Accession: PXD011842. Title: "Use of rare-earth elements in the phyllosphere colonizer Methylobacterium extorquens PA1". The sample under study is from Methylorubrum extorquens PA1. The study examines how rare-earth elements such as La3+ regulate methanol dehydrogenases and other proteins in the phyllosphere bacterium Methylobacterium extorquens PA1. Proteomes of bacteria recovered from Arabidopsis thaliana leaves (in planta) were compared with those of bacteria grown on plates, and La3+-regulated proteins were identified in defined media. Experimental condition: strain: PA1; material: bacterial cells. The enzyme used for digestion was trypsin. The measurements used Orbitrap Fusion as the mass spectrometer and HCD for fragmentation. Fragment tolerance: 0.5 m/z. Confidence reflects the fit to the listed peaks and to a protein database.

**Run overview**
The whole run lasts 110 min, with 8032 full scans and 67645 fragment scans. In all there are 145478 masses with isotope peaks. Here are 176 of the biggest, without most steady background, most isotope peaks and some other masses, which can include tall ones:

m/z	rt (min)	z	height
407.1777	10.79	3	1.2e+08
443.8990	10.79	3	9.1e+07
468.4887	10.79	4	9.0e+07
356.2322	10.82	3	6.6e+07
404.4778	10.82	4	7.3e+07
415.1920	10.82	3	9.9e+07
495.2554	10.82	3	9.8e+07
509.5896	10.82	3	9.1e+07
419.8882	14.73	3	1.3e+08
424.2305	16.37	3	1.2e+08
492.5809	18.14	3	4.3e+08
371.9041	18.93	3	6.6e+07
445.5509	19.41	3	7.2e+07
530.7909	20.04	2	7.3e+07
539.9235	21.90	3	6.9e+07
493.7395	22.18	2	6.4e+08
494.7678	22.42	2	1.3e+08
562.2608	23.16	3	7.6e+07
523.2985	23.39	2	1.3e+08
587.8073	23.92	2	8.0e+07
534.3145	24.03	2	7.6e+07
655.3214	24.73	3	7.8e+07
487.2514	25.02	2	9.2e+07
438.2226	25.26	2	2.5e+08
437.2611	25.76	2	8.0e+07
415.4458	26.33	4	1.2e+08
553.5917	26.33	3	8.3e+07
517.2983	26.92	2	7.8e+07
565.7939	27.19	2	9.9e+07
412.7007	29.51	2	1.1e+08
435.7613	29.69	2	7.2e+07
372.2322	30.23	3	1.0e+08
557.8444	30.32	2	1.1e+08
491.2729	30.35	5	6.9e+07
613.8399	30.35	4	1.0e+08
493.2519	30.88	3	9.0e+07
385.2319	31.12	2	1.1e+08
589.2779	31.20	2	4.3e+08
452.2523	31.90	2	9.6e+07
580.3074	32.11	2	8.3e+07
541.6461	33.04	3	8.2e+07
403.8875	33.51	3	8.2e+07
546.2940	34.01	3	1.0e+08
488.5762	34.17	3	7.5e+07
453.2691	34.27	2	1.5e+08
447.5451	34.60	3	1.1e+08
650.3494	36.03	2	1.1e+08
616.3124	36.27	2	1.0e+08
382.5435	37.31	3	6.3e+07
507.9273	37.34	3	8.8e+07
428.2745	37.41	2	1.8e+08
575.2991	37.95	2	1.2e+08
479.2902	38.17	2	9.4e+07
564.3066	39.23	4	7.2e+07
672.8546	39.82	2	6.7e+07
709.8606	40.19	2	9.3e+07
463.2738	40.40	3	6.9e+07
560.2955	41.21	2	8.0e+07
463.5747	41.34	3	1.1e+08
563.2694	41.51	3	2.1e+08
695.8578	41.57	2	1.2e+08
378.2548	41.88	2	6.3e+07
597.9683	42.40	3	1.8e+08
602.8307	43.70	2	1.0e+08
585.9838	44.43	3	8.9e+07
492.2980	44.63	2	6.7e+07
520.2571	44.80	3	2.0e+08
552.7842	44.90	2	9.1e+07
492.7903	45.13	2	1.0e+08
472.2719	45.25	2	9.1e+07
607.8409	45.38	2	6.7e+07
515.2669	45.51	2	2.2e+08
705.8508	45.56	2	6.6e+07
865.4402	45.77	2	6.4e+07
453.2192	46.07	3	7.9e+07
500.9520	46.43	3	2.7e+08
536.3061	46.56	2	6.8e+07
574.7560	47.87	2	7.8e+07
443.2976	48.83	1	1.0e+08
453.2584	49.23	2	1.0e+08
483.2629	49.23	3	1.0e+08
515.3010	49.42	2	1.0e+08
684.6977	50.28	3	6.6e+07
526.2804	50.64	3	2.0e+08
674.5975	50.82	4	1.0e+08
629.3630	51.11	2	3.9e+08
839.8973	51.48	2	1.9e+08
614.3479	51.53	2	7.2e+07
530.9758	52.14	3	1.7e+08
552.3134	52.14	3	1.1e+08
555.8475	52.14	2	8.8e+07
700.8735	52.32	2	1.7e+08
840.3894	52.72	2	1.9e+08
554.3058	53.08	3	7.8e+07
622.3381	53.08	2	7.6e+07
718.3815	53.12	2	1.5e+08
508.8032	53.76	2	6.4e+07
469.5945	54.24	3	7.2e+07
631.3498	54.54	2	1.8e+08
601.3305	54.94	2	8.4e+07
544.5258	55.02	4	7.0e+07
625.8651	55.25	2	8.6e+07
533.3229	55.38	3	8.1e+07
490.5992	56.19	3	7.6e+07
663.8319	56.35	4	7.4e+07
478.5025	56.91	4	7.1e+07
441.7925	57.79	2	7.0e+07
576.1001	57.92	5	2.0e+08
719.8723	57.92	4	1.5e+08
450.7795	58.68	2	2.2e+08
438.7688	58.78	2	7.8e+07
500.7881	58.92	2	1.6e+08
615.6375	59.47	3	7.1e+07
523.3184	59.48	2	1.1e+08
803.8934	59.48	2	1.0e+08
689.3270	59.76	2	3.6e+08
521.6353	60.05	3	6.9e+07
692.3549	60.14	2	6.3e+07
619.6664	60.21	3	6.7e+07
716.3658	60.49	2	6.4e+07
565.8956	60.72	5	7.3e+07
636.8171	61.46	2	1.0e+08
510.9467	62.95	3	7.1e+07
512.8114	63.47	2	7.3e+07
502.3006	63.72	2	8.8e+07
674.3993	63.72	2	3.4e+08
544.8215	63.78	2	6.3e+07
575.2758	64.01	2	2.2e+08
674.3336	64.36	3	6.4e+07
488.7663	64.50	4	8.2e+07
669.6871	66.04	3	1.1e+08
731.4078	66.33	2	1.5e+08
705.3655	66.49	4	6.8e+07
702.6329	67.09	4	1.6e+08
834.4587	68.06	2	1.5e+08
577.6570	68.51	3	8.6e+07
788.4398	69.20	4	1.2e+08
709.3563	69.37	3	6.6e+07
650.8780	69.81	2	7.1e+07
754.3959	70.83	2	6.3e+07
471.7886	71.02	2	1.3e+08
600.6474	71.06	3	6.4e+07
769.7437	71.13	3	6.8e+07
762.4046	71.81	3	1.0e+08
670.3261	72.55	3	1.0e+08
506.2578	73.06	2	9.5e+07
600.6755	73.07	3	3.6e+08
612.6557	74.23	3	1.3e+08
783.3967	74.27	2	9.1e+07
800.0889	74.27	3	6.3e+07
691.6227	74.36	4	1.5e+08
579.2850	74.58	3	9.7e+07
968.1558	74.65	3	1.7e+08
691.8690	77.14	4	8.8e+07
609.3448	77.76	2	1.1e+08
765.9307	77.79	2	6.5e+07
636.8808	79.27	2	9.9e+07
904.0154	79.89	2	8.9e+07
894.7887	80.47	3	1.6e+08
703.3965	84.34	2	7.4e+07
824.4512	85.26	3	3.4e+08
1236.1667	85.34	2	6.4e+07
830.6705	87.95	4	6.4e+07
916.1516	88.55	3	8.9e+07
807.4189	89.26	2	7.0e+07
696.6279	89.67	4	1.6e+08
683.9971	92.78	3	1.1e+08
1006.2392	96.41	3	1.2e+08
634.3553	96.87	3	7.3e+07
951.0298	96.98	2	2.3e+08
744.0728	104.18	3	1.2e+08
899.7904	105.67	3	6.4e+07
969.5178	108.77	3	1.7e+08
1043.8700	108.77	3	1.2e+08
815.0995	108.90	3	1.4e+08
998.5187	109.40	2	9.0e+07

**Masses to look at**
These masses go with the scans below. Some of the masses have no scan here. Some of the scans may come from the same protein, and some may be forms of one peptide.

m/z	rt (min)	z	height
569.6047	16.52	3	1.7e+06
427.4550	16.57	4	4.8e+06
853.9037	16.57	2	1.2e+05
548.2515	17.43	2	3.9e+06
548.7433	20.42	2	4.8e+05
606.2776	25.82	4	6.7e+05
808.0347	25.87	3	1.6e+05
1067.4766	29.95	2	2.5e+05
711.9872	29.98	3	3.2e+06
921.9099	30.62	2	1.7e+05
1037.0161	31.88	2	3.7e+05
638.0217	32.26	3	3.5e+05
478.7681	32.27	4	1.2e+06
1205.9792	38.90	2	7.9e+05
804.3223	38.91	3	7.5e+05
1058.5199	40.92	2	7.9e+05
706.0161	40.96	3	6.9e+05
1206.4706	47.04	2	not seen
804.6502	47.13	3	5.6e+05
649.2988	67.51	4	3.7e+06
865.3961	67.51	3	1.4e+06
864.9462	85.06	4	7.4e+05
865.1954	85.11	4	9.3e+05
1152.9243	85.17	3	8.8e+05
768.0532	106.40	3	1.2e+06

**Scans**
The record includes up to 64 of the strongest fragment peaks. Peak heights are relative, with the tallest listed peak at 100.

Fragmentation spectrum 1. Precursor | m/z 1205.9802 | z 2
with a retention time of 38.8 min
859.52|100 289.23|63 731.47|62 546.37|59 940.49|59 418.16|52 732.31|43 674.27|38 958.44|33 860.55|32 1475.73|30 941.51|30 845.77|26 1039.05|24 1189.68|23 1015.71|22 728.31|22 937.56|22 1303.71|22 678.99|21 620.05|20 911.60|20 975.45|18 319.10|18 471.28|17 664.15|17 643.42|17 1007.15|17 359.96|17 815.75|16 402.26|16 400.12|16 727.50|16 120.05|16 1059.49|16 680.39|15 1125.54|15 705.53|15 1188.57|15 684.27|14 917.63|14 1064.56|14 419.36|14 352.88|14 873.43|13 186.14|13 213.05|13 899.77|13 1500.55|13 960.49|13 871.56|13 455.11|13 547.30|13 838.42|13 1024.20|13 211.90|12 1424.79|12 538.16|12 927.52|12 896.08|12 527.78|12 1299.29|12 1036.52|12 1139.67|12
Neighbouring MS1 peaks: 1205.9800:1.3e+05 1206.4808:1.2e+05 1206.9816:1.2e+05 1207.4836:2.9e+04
Fragment matches: {"y3": 289.23, "y4": 418.16, "y6": 546.37, "y7": 674.27, "y8": 731.47, "y9": 859.52, "y10": 958.44, "y11": 1059.49, "y12": 1188.57, "y13": 1303.71, "y15": 1475.73, "b3": 319.10, "y5-H2O": 471.28, "y10-H2O": 940.49, "b9-H2O": 975.45, "F immonium": 120.05, "y6 iso1": 547.30, "y9 iso1": 860.55, "y10-H2O iso1": 941.51}
ID: NGFDEDEEGDDETVQGQGAEGGR, 0.99
Protein: DUF4167 domain-containing protein (KEC54_04780, A0AAX3WKI0, Methylorubrum extorquens)

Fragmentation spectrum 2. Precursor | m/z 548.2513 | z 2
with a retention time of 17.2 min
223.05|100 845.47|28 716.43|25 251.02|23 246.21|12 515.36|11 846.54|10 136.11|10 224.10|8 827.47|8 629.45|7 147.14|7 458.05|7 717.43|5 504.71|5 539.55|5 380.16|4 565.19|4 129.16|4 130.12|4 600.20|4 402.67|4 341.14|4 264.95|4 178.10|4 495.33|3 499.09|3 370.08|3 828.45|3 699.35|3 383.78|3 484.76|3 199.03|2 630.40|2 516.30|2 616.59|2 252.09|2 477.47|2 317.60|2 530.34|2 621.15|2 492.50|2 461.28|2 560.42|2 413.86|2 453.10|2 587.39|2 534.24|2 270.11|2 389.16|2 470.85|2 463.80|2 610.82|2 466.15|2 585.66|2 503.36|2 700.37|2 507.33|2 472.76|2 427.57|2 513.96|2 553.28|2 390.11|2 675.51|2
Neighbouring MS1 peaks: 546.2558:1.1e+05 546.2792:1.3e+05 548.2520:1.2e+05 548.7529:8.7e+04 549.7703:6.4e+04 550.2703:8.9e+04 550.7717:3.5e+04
Fragment matches: {"y1": 147.14, "y2": 246.21, "y5": 515.36, "y6": 629.45, "y7": 716.43, "y8": 845.47, "b2": 251.02, "b3": 380.16, "y1-H2O": 129.16, "y1-NH3": 130.12, "y7-NH3": 699.35, "y8-H2O": 827.47, "b6-NH3": 621.15, "a2": 223.05, "Y immonium": 136.11, "y5 iso1": 516.30, "y6 iso1": 630.40, "y8 iso1": 846.54}
ID: SYESNGPDVK, 0.99
Protein: DUF4167 domain-containing protein (KEC54_04780, A0AAX3WKI0, Methylorubrum extorquens)

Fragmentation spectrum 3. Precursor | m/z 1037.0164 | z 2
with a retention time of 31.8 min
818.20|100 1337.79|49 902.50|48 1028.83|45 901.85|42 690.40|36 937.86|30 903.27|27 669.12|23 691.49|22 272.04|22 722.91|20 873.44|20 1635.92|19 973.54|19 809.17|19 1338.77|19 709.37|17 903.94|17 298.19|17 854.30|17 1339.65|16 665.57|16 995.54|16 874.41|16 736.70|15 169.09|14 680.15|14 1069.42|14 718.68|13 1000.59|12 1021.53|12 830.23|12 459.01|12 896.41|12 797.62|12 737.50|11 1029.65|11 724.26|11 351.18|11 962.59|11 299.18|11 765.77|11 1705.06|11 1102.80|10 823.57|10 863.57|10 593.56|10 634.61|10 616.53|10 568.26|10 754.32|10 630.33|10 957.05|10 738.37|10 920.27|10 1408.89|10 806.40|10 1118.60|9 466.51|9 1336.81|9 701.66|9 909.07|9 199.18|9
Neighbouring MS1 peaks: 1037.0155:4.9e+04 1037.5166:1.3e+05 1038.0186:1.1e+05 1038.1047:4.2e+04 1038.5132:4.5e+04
Fragment matches: {"y5": 568.26, "y6": 665.57, "y7": 736.70, "y13": 1336.81, "y13++": 669.12, "y17": 1705.06, "b14": 1337.79, "b4-H2O": 351.18, "a8": 709.37, "a9": 806.40, "b3 or y2": 272.04, "y18++ or b19++": 901.85, "b14 iso1": 1338.77}
ID: EAAPAPEAPSSAEEAPAPKPR, 0.80 / EAAPGPEVPSSAEDAPAPKPR, 0.10
Different peptides fit this precursor.
Protein: DUF4167 domain-containing protein (KEC54_04780, A0AAX3WKI0, Methylorubrum extorquens), if the peptide is right

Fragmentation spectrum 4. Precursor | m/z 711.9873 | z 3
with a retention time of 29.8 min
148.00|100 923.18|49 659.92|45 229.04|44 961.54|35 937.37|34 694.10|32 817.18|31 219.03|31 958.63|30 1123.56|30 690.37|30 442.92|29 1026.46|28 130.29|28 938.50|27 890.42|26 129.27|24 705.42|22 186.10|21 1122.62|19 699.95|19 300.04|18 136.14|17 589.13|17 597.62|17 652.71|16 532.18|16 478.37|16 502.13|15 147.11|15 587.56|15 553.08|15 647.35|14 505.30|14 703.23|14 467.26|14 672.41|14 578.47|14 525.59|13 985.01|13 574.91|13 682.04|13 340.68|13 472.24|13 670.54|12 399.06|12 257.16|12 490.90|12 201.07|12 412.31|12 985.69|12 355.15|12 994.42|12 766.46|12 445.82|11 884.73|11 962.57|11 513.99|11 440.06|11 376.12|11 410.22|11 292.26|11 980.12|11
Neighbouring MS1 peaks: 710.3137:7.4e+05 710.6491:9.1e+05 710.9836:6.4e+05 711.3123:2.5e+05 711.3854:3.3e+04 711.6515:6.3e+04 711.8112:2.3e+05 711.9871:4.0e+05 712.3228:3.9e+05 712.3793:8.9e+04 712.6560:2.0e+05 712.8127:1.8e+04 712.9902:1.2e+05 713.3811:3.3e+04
Fragment matches: {"y1": 148.00, "y2": 219.03, "y5": 502.13, "y11++": 587.56, "b2": 292.26, "b6": 690.37, "b7++": 410.22, "b8": 890.42, "b8++": 445.82, "b9": 961.54, "b14++": 766.46, "b15++": 817.18, "b17++": 923.18, "b18++": 958.63, "b19++": 994.42, "y2-H2O": 201.07, "b6-H2O": 672.41, "b19-H2O++": 985.01, "Y immonium": 136.14, "b9 iso1": 962.57}
ID: YKGPEDEAAPEKTDTPDAAE, 0.99
Protein: DUF4167 domain-containing protein (KEC54_04780, A0AAX3WKI0, Methylorubrum extorquens)

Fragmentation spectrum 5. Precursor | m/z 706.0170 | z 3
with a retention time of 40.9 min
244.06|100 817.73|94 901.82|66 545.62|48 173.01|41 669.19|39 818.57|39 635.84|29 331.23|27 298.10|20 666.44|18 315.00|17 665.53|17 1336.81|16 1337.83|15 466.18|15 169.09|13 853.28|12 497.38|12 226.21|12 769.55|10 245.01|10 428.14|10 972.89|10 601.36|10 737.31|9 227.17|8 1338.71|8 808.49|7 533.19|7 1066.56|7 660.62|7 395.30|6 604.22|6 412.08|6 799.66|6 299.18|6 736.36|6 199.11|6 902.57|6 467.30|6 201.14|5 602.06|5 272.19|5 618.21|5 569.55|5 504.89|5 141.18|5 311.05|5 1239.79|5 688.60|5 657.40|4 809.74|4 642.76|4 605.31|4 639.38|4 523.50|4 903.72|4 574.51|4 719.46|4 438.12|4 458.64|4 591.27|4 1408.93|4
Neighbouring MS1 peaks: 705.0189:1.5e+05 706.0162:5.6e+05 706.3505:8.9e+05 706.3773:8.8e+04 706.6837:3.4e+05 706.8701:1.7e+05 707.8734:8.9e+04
Fragment matches: {"y2": 272.19, "y4": 497.38, "y6": 665.53, "y7": 736.36, "y10++": 533.19, "y12": 1239.79, "y13": 1336.81, "y13++": 669.19, "y16++": 817.73, "y16+++": 545.62, "y17++": 853.28, "y18++": 901.82, "y18+++": 601.36, "y20++": 972.89, "b1": 173.01, "b2": 244.06, "b3": 315.00, "b4": 412.08, "y7-NH3": 719.46, "y16-H2O++": 808.49, "b2-H2O": 226.21, "b3-NH3": 298.10, "b5-NH3": 466.18, "b5-NH3 iso1": 467.30, "y13 iso1": 1337.83}
ID: (carb)-EAAPAPEAPSSAEEAPAPKPR, 0.80 / anything else, 0.20
Protein: DUF4167 domain-containing protein (KEC54_04780, A0AAX3WKI0, Methylorubrum extorquens), if the peptide is right

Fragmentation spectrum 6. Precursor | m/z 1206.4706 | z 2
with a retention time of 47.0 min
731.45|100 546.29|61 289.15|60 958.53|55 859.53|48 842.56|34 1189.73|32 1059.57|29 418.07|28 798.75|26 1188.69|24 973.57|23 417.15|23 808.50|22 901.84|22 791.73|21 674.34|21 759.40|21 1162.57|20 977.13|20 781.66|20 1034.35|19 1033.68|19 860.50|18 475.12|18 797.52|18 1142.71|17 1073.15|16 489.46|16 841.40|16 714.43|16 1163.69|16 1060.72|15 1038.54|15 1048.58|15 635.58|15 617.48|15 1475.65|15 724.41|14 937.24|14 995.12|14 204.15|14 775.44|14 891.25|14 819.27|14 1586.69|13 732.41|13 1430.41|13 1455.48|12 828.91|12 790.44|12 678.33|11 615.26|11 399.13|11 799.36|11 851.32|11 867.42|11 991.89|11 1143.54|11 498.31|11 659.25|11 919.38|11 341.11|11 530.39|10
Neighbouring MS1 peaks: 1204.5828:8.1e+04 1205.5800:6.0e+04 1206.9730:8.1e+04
Compared with scan 1, the neutral mass is about 0.98 Da heavier. Recurring here: that scan's y6, y7, y8, y9, y10, y11, y12 and y15.
Fragment matches: {"y3": 289.15, "y5": 489.46, "y6": 546.29, "y7": 674.34, "y8": 731.45, "y9": 859.53, "y10": 958.53, "y11": 1059.57, "y11++": 530.39, "y12": 1188.69, "y15": 1475.65, "y17++": 867.42, "b7": 808.50, "b8": 937.24, "y8-NH3": 714.43, "y9-H2O": 841.40, "y16-H2O": 1586.69, "b4-H2O": 417.15, "b7-H2O": 790.44, "b8-H2O": 919.38, "y4 or b4-NH3": 418.07, "y8 iso1": 732.41, "y9 iso1": 860.50, "y11 iso1": 1060.72}
ID: N(deam)GFDEDEEGDDETVQGQGAEGGR, 0.90
Protein: DUF4167 domain-containing protein (KEC54_04780, A0AAX3WKI0, Methylorubrum extorquens)

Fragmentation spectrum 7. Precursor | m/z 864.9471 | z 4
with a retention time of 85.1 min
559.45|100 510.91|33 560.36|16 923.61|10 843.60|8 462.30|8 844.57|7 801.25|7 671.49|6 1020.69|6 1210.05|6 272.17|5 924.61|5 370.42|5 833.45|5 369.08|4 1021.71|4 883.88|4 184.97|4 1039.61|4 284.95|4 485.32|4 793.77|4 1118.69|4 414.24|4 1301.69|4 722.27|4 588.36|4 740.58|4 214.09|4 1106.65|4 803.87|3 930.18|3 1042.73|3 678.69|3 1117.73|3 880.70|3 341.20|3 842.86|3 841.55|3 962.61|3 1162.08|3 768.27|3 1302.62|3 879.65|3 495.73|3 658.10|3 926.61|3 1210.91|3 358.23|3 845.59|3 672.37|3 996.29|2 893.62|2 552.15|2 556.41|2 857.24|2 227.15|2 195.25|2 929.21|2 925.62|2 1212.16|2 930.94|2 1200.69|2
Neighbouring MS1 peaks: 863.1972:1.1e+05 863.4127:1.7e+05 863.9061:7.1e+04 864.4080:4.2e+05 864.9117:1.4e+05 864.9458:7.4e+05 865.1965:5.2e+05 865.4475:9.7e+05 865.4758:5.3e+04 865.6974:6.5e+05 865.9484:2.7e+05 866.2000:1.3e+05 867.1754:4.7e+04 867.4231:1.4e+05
Fragment matches: {"y9": 923.61, "y9++": 462.30, "y10": 1020.69, "y10++": 510.91, "y11": 1117.73, "y11++": 559.45, "y17++": 879.65, "y18++": 930.18, "b5": 414.24, "b6": 485.32, "b7": 556.41, "b8": 671.49, "b11": 926.61, "b12": 1039.61, "b13-H2O": 1118.69, "b8 iso1": 672.37, "y9 iso1": 924.61, "y10 iso1": 1021.71}
ID: AAAAEAADPSALPAFLMTATRNPTPPPSPEAPVAR, 0.99
Protein: DUF4167 domain-containing protein (KEC54_04780, A0AAX3WKI0, Methylorubrum extorquens)

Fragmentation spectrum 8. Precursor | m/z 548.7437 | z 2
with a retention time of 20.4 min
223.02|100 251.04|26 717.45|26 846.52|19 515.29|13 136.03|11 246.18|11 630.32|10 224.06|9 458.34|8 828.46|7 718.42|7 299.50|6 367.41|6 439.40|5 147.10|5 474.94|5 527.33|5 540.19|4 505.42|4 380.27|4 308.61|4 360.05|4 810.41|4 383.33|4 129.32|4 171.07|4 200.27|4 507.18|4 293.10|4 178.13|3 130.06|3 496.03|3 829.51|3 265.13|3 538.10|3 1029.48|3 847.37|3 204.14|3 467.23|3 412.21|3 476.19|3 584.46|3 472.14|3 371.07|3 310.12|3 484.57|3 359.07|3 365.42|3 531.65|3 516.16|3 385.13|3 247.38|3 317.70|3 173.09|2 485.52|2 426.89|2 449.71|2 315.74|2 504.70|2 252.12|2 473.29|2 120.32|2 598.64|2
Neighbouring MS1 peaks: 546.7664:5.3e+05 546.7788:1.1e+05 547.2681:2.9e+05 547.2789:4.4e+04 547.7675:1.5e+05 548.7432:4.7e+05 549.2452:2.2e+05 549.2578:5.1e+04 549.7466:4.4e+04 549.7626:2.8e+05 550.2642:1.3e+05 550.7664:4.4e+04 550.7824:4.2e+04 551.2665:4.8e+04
Relative to scan 2, this peptide measures about 0.98 Da heavier. Shared peaks include scan 2's b2, b3, y1, y2 and y5.
Fragment matches: {"y1": 147.10, "y2": 246.18, "y4": 458.34, "y5": 515.29, "y6": 630.32, "y7": 717.45, "y8": 846.52, "b2": 251.04, "b3": 380.27, "b4": 467.23, "y1-NH3": 130.06, "y8-H2O": 828.46, "a2": 223.02, "Y immonium": 136.03, "y5 iso1": 516.16, "y8 iso1": 847.37}
ID: SYESN(deam)GPDVK, 0.99
Protein: DUF4167 domain-containing protein (KEC54_04780, A0AAX3WKI0, Methylorubrum extorquens)

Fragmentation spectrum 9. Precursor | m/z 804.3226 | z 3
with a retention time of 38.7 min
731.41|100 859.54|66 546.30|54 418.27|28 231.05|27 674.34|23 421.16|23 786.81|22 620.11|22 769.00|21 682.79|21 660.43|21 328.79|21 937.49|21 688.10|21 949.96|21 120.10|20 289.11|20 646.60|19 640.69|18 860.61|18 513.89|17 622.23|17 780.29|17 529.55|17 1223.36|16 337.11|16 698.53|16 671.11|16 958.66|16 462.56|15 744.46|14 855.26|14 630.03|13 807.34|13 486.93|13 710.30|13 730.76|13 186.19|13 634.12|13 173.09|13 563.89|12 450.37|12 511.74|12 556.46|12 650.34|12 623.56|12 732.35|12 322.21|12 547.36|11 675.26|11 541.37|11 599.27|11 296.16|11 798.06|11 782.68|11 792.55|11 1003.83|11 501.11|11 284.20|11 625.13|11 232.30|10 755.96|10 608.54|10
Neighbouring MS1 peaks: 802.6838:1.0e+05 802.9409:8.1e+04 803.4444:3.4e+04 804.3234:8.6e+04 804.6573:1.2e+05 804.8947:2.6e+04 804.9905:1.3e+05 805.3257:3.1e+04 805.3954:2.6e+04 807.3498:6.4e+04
The same neutral mass as scan 1, at another charge and at about the same time. Shared peaks include that scan's y3, y4, y6, y7, y8 and y9.
Fragment matches: {"y2": 232.30, "y3": 289.11, "y4": 418.27, "y6": 546.30, "y7": 674.34, "y8": 731.41, "y9": 859.54, "b7": 807.34, "b11": 1223.36, "F immonium": 120.10, "y6 iso1": 547.36, "y7 iso1": 675.26, "y8 iso1": 732.35, "y9 iso1": 860.61}
ID: NGFDEDEEGDDETVQGQGAEGGR, 0.99
Protein: DUF4167 domain-containing protein (KEC54_04780, A0AAX3WKI0, Methylorubrum extorquens)

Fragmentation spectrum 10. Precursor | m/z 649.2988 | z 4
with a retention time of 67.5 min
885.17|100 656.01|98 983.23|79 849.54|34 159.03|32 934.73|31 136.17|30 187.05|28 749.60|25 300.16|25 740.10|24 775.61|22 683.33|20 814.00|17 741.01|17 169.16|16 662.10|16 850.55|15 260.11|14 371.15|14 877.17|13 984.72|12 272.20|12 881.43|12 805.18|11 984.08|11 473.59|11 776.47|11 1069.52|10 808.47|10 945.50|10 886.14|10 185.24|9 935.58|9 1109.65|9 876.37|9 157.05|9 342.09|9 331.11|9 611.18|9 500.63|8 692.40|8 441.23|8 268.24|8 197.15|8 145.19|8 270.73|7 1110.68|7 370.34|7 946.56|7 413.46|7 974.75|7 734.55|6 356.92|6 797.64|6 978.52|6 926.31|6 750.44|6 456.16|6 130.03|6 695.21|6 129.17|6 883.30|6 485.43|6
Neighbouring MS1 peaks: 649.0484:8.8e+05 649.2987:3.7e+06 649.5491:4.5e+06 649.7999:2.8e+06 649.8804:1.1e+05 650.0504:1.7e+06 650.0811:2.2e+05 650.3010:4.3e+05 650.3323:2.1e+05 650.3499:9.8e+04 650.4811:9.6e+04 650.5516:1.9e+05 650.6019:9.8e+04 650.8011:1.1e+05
Fragment matches: {"y7": 945.50, "y10++": 692.40, "y11++": 749.60, "y12++": 814.00, "y13++": 849.54, "y14++": 885.17, "y15++": 934.73, "y16++": 983.23, "y16+++": 656.01, "b2": 187.05, "b3": 300.16, "b4": 371.15, "y1-H2O": 157.05, "b2-H2O": 169.16, "a2": 159.03, "a3": 272.20, "y6 or b9-H2O": 808.47, "Y immonium": 136.17, "y7 iso1": 946.56}
ID: DALASGDPVAAENYFQHGEHYFR, 0.99
Protein: DUF4167 domain-containing protein (KEC54_04780, A0AAX3WKI0, Methylorubrum extorquens)

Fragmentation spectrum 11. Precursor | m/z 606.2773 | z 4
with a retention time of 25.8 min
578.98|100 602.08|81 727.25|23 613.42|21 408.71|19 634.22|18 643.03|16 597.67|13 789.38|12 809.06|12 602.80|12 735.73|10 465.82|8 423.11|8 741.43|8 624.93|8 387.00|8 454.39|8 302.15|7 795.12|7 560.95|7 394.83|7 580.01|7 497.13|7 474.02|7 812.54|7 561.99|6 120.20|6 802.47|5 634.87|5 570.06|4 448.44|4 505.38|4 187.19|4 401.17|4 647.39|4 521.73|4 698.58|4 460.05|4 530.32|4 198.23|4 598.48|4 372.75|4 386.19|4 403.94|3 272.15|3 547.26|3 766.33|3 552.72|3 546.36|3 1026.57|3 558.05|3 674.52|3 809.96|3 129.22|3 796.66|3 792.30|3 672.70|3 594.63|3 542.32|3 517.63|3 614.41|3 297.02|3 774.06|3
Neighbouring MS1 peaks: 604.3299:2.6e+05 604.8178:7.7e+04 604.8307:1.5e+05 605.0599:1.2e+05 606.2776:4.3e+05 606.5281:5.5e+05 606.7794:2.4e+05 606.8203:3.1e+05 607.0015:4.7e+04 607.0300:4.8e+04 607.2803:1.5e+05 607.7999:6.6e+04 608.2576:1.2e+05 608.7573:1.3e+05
Fragment matches: {"y7++": 408.71, "y10++": 578.98, "y11++": 643.03, "y13++": 735.73, "y14++": 809.06, "y18+++": 727.25, "y6-H2O": 741.43, "b6-NH3": 789.38, "parent-H2O++++": 602.08, "F immonium": 120.20}
ID: QDYRQDFGQQPQDGRENQGR, 0.99
Protein: DUF4167 domain-containing protein (KEC54_04780, A0AAX3WKI0, Methylorubrum extorquens)

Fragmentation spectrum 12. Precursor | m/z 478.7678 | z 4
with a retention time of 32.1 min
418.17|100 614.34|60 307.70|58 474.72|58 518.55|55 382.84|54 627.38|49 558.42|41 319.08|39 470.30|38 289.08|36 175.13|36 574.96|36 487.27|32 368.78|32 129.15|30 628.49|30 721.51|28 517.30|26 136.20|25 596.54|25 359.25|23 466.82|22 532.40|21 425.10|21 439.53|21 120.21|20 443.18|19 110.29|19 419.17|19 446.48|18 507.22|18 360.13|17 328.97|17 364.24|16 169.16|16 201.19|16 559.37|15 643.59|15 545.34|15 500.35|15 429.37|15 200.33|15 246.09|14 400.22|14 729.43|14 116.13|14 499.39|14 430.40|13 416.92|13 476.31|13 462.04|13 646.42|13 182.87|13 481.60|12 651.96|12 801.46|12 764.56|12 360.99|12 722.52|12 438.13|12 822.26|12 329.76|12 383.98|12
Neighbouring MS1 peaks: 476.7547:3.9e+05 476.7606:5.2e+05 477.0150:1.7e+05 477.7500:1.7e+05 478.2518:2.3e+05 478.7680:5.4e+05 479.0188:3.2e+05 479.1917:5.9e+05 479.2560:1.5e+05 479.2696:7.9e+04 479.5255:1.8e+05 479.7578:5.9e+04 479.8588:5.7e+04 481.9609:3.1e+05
Fragment matches: {"y1": 175.13, "y2": 246.09, "y3": 359.25, "y4": 487.27, "y5": 558.42, "y6": 721.51, "y9++": 518.55, "y10++": 574.96, "y11++": 643.59, "y15++": 822.26, "b5": 499.39, "b6": 627.38, "b7++": 382.84, "b8++": 439.53, "b10++": 532.40, "b11++": 596.54, "y5 iso1": 559.37, "y6 iso1": 722.52}
ID: IRGTAQHIADKYAQLAR, 0.99
Protein: DUF4167 domain-containing protein (KEC54_04780, A0AAX3WKI0, Methylorubrum extorquens)

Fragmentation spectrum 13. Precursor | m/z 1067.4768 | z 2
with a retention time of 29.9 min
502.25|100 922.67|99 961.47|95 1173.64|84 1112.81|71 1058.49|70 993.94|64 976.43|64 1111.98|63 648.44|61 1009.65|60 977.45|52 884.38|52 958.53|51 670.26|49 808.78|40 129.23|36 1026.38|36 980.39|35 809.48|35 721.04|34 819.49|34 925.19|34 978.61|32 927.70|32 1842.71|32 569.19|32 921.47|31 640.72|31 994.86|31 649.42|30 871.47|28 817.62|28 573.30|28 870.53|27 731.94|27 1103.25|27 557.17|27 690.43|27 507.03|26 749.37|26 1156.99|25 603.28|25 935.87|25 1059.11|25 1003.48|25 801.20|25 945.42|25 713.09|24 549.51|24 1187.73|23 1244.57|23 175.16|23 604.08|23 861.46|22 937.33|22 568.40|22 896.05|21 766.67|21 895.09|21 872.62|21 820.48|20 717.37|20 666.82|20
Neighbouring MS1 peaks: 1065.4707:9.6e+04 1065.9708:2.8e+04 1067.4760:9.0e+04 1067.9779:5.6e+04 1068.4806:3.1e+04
The same neutral mass as scan 4, in a different charge state and at about the same time. Recurring here: scan 4's b6, b9, b14++, b18++, b19++ and y5.
Fragment matches: {"y5": 502.25, "y6": 603.28, "y11": 1173.64, "y12": 1244.57, "y18": 1842.71, "b6": 690.43, "b9": 961.47, "b11": 1187.73, "b14++": 766.67, "b18++": 958.53, "b19++": 993.94, "b5-H2O": 557.17, "b7-H2O or y8-H2O": 801.20, "y8 or b7": 819.49}
ID: YKGPEDEAAPEKTDTPDAAE, 0.98
Protein: DUF4167 domain-containing protein (KEC54_04780, A0AAX3WKI0, Methylorubrum extorquens)

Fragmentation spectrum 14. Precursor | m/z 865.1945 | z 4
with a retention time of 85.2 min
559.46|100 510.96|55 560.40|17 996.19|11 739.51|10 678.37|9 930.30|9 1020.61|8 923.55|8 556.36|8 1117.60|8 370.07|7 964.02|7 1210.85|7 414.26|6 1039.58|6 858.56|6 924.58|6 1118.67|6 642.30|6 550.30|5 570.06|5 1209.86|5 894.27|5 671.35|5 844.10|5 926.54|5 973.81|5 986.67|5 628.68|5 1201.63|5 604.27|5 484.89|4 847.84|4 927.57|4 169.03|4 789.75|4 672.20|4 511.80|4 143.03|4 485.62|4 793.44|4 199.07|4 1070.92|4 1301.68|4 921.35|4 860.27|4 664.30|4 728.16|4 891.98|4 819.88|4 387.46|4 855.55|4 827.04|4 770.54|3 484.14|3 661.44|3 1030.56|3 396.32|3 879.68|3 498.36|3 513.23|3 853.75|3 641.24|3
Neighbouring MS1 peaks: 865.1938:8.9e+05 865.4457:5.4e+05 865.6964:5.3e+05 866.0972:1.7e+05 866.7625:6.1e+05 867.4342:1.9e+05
Fragment matches: {"y7": 739.51, "y9": 923.55, "y10": 1020.61, "y10++": 510.96, "y11": 1117.60, "y11++": 559.46, "y15++": 793.44, "y17++": 879.68, "y18++": 930.30, "y23++": 1209.86, "y25++": 1301.68, "b5": 414.26, "b7": 556.36, "b8": 671.35, "b10": 855.55, "b11": 926.54, "b12": 1039.58, "b5-H2O": 396.32, "y9 iso1": 924.58}
ID: AAAAEAADPSALPAFLMTATRNPTPPPSPEAPVAR via the M+1 peak, 0.85 / anything else, 0.15
Protein: DUF4167 domain-containing protein (KEC54_04780, A0AAX3WKI0, Methylorubrum extorquens)

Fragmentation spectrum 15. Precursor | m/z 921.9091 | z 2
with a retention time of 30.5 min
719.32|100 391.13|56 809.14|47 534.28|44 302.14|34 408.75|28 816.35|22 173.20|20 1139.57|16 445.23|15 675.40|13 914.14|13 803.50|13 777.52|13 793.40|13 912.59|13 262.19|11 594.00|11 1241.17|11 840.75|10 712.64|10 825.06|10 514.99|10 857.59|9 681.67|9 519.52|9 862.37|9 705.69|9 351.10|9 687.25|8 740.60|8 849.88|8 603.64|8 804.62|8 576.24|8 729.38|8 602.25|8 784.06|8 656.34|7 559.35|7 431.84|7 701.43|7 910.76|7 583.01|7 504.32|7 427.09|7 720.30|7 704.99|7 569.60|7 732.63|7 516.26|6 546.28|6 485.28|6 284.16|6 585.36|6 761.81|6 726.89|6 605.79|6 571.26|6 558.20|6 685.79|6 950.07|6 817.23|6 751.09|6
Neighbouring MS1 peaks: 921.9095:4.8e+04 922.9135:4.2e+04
Fragment matches: {"y7": 816.35, "y14++": 809.14, "b5": 559.35, "b6": 687.25, "y5-H2O": 585.36, "y10-NH3": 1139.57, "y15-H2O++": 857.59, "y7 iso1": 817.23}
ID: (pyro)-QDFGQQPQDGRENQGR, 0.98
Protein: DUF4167 domain-containing protein (KEC54_04780, A0AAX3WKI0, Methylorubrum extorquens)

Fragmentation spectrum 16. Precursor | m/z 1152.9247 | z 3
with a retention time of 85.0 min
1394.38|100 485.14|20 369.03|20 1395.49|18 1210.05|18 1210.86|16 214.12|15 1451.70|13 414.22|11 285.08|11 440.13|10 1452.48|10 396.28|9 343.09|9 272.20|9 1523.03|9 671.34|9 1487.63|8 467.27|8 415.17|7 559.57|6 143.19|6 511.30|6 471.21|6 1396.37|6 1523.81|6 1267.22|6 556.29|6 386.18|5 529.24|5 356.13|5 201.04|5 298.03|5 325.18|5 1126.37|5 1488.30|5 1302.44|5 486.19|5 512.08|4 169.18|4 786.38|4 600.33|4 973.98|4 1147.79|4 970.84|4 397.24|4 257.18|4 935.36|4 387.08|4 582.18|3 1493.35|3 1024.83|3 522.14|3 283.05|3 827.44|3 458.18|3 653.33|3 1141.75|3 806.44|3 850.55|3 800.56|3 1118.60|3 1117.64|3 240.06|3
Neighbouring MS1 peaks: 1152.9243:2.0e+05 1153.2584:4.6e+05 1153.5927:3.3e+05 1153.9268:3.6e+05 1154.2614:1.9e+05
The same neutral mass as scan 7, at another charge and at about the same time. The peaks in common include scan 7's b5, b6, b7, b8 and y11.
Fragment matches: {"y11": 1117.64, "y28++": 1451.70, "b2": 143.19, "b3": 214.12, "b4": 285.08, "b5": 414.22, "b6": 485.14, "b7": 556.29, "b8": 671.34, "b18++": 850.55, "b5-H2O": 396.28, "b6-H2O": 467.27, "b8-H2O": 653.33, "b13-H2O": 1118.60, "a5": 386.18, "a10": 827.44, "y23++ or b25-H2O++": 1210.05, "b6 iso1": 486.19}
ID: AAAAEAADPSALPAFLMTATRNPTPPPSPEAPVAR, 0.90
Protein: DUF4167 domain-containing protein (KEC54_04780, A0AAX3WKI0, Methylorubrum extorquens)

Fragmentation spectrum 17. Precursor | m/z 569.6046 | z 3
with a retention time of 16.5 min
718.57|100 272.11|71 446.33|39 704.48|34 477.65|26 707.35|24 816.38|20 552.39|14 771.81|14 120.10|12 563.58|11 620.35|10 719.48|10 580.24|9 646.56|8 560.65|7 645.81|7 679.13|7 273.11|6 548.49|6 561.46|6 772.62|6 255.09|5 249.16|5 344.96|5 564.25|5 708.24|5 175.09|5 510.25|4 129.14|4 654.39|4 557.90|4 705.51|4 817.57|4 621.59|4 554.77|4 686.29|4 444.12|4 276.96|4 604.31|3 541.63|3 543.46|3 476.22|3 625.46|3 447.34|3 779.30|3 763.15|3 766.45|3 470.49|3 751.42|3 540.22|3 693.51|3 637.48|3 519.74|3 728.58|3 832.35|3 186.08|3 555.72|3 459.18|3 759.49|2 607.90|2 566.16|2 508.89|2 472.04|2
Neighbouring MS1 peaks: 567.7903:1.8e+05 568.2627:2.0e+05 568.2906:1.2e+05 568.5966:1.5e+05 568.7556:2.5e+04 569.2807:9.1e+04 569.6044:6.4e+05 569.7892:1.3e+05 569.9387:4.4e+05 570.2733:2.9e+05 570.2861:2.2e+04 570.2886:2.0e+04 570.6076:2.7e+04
Fragment matches: {"y1": 175.09, "y2": 272.11, "y7++": 446.33, "y9++": 552.39, "y12+++": 477.65, "b5": 604.31, "b7": 816.38, "b12++": 718.57, "a2": 249.16, "y13-NH3++ or y13-H2O++": 771.81, "parent-H2O+++": 563.58, "F immonium": 120.10, "b7 iso1": 817.57}
ID: FEGNRPDYNRGEPR, 0.98
Protein: DUF4167 domain-containing protein (KEC54_04780, A0AAX3WKI0, Methylorubrum extorquens)

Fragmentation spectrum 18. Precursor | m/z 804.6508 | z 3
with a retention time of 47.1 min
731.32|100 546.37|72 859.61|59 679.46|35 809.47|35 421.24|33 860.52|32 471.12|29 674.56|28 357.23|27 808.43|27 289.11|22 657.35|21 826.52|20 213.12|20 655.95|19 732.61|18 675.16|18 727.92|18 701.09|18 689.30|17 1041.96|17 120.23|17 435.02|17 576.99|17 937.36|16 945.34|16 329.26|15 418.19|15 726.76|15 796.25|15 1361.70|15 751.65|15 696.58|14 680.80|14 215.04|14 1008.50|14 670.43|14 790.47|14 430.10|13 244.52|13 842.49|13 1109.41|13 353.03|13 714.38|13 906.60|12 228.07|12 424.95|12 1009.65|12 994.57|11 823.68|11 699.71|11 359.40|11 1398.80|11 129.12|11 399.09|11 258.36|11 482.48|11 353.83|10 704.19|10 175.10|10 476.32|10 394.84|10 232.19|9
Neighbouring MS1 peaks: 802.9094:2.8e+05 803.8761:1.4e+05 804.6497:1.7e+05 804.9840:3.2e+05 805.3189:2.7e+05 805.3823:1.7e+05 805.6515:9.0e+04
Same neutral mass as scan 6, at another charge and at about the same time. Recurring here: that scan's b7, b8, y3, y6, y7, y8 and y9.
Fragment matches: {"y1": 175.10, "y2": 232.19, "y3": 289.11, "y6": 546.37, "y7": 674.56, "y8": 731.32, "y9": 859.61, "b6": 679.46, "b7": 808.43, "b8": 937.36, "b9": 994.57, "b10": 1109.41, "b13++": 727.92, "y7-NH3": 657.35, "y8-NH3": 714.38, "y9-NH3": 842.49, "y14-H2O++": 701.09, "b7-H2O": 790.47, "y4 or b4-NH3": 418.19, "F immonium": 120.23, "y9 iso1": 860.52}
ID: N(deam)GFDEDEEGDDETVQGQGAEGGR, 0.95
Protein: DUF4167 domain-containing protein (KEC54_04780, A0AAX3WKI0, Methylorubrum extorquens)

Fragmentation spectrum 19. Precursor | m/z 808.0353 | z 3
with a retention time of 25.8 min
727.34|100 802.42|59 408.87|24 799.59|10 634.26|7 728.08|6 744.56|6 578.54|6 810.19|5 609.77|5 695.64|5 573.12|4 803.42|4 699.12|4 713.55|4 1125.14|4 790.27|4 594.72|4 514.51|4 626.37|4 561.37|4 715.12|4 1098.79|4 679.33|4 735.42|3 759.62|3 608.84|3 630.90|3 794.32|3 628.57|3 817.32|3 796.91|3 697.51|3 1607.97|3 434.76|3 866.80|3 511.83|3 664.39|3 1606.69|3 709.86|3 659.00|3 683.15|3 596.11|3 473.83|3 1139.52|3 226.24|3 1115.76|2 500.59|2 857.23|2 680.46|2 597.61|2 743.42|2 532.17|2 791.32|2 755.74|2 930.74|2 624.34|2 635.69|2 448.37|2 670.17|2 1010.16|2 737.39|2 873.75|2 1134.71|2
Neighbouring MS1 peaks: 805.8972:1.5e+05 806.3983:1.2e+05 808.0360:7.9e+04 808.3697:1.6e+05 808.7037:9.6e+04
Same neutral mass as scan 11, in a different charge state and at about the same time. Recurring here: scan 11's y7++, y13++ and y18+++.
Fragment matches: {"y7++": 408.87, "y13++": 735.42, "y18+++": 727.34, "b13": 1606.69, "y7-NH3 or y14-H2O++": 799.59, "parent-H2O+++": 802.42}
ID: QDYRQDFGQQPQDGRENQGR, 0.90
Protein: DUF4167 domain-containing protein (KEC54_04780, A0AAX3WKI0, Methylorubrum extorquens)

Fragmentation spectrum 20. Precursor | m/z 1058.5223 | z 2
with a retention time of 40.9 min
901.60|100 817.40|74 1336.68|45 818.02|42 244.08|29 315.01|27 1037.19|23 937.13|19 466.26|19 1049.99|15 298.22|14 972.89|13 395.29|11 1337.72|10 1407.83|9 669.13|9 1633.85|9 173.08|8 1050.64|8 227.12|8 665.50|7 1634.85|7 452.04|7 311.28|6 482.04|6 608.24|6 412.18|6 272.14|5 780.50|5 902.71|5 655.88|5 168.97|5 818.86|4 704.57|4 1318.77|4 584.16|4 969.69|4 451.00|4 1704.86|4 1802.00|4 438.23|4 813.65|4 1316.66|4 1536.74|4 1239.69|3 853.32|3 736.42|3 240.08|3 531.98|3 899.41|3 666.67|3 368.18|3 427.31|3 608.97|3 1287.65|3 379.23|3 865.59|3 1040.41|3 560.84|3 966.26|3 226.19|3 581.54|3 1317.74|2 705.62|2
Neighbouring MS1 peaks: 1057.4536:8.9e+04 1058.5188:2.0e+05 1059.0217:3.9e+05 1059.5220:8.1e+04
Fragment matches: {"y2": 272.14, "y6": 665.50, "y7": 736.42, "y8": 865.59, "y12": 1239.69, "y13": 1336.68, "y13++": 669.13, "y14": 1407.83, "y14++": 704.57, "y15": 1536.74, "y16": 1633.85, "y16++": 817.40, "y17": 1704.86, "y18": 1802.00, "y18++": 901.60, "y19++": 937.13, "y20++": 972.89, "b1": 173.08, "b2": 244.08, "b3": 315.01, "b4": 412.18, "b8": 780.50, "y13-H2O": 1318.77, "b2-H2O": 226.19, "b2-NH3": 227.12, "b3-NH3": 298.22, "b5-NH3": 466.26, "y6 iso1": 666.67, "y13 iso1": 1337.72, "y16 iso1": 1634.85}
ID: (carb)-EAAPAPEAPSSAEEAPAPKPR, 0.85 / anything else, 0.15
Protein: DUF4167 domain-containing protein (KEC54_04780, A0AAX3WKI0, Methylorubrum extorquens)

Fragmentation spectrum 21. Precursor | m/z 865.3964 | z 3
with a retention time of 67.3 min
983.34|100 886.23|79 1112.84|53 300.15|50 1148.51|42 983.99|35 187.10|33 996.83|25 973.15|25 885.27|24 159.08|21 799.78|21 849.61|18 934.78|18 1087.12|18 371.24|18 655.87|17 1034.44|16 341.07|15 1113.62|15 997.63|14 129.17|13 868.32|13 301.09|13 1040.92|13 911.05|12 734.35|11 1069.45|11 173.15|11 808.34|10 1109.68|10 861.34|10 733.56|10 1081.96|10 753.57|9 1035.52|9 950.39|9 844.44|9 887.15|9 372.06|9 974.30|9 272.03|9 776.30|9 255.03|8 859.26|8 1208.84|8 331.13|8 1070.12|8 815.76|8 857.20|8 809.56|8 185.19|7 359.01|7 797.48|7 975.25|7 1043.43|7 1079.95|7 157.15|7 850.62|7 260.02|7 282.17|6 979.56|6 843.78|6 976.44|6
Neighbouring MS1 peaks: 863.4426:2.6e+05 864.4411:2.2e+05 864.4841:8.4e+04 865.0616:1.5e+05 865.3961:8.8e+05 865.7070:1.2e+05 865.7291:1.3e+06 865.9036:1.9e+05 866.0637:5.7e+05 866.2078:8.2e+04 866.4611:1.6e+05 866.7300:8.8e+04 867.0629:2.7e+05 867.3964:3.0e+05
Same neutral mass as scan 10, in a different charge state and at about the same time. Shared peaks include that scan's b2, b3, b4, y13++, y15++, y16++ and y16+++.
Fragment matches: {"y6": 808.34, "y13++": 849.61, "y15++": 934.78, "y16++": 983.34, "y16+++": 655.87, "y17++": 1040.92, "y19++": 1112.84, "y20++": 1148.51, "b2": 187.10, "b3": 300.15, "b4": 371.24, "y1-H2O": 157.15, "y5-NH3": 734.35, "b3-H2O": 282.17, "a2": 159.08, "a3": 272.03}
ID: DALASGDPVAAENYFQHGEHYFR, 0.90
Protein: DUF4167 domain-containing protein (KEC54_04780, A0AAX3WKI0, Methylorubrum extorquens)

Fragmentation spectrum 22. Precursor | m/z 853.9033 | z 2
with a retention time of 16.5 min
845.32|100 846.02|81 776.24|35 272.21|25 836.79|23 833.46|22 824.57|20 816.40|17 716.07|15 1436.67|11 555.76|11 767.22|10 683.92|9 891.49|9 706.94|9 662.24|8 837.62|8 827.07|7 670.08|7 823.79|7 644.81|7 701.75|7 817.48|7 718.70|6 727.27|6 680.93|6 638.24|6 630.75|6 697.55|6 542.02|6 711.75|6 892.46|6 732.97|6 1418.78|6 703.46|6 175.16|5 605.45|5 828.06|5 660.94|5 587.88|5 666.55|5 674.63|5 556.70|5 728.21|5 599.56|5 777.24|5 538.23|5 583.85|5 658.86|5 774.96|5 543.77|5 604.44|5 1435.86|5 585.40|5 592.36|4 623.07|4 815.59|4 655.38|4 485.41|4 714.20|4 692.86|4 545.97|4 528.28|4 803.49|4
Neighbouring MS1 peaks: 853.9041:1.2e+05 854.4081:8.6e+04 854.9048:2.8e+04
The same neutral mass as scan 17, at another charge and at about the same time. Recurring here: that scan's b5, b7, y1 and y2.
Fragment matches: {"y1": 175.16, "y2": 272.21, "y7": 891.49, "y12++": 716.07, "b5": 604.44, "b7": 816.40, "b12": 1435.86, "b13++": 767.22, "y12-H2O++": 706.94, "b12-NH3": 1418.78, "parent-H2O++": 845.32, "b7 iso1": 817.48, "y7 iso1": 892.46}
ID: FEGNRPDYNRGEPR, 0.98
Protein: DUF4167 domain-containing protein (KEC54_04780, A0AAX3WKI0, Methylorubrum extorquens)

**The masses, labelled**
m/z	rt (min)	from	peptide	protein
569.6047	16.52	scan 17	FEGNRPDYNRGEPR	DUF4167 domain-containing protein (A0AAX3WKI0)
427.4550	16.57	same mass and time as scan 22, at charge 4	FEGNRPDYNRGEPR	DUF4167 domain-containing protein (A0AAX3WKI0)
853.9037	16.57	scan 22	FEGNRPDYNRGEPR	DUF4167 domain-containing protein (A0AAX3WKI0)
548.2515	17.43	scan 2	SYESNGPDVK	DUF4167 domain-containing protein (A0AAX3WKI0)
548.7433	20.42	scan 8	SYESN(deam)GPDVK	DUF4167 domain-containing protein (A0AAX3WKI0)
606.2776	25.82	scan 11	QDYRQDFGQQPQDGRENQGR	DUF4167 domain-containing protein (A0AAX3WKI0)
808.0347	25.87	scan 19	QDYRQDFGQQPQDGRENQGR	DUF4167 domain-containing protein (A0AAX3WKI0)
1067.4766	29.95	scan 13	YKGPEDEAAPEKTDTPDAAE	DUF4167 domain-containing protein (A0AAX3WKI0)
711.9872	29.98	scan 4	YKGPEDEAAPEKTDTPDAAE	DUF4167 domain-containing protein (A0AAX3WKI0)
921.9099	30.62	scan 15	(pyro)-QDFGQQPQDGRENQGR	DUF4167 domain-containing protein (A0AAX3WKI0)
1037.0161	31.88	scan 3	EAAPAPEAPSSAEEAPAPKPR (uncertain)	DUF4167 domain-containing protein (A0AAX3WKI0), if the peptide is right
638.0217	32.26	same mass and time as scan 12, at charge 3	IRGTAQHIADKYAQLAR	DUF4167 domain-containing protein (A0AAX3WKI0)
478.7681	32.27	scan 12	IRGTAQHIADKYAQLAR	DUF4167 domain-containing protein (A0AAX3WKI0)
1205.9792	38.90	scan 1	NGFDEDEEGDDETVQGQGAEGGR	DUF4167 domain-containing protein (A0AAX3WKI0)
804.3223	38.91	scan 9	NGFDEDEEGDDETVQGQGAEGGR	DUF4167 domain-containing protein (A0AAX3WKI0)
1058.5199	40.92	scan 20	(carb)-EAAPAPEAPSSAEEAPAPKPR	DUF4167 domain-containing protein (A0AAX3WKI0)
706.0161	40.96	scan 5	(carb)-EAAPAPEAPSSAEEAPAPKPR (uncertain)	DUF4167 domain-containing protein (A0AAX3WKI0), if the peptide is right
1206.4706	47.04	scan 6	N(deam)GFDEDEEGDDETVQGQGAEGGR	DUF4167 domain-containing protein (A0AAX3WKI0)
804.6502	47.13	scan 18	N(deam)GFDEDEEGDDETVQGQGAEGGR	DUF4167 domain-containing protein (A0AAX3WKI0)
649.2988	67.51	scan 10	DALASGDPVAAENYFQHGEHYFR	DUF4167 domain-containing protein (A0AAX3WKI0)
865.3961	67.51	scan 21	DALASGDPVAAENYFQHGEHYFR	DUF4167 domain-containing protein (A0AAX3WKI0)
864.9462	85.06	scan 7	AAAAEAADPSALPAFLMTATRNPTPPPSPEAPVAR	DUF4167 domain-containing protein (A0AAX3WKI0)
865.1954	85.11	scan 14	AAAAEAADPSALPAFLMTATRNPTPPPSPEAPVAR via the M+1 peak	DUF4167 domain-containing protein (A0AAX3WKI0)
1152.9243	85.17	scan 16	AAAAEAADPSALPAFLMTATRNPTPPPSPEAPVAR	DUF4167 domain-containing protein (A0AAX3WKI0)
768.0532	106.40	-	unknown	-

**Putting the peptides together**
- Scans 1, 2, 4, 6, 7, 8, 9, 10, 11, 12, 13, 14, 15, 16, 17, 18, 19, 20, 21 and 22: 10 peptides of DUF4167 domain-containing protein (KEC54_04780, A0AAX3WKI0, Methylorubrum extorquens). These scans cover residues 16-65, 85-107, 167-180, 227-246, 338-372, 379-399 and 405-424 of its 424 residues. Scans 3 and 5 may belong here too.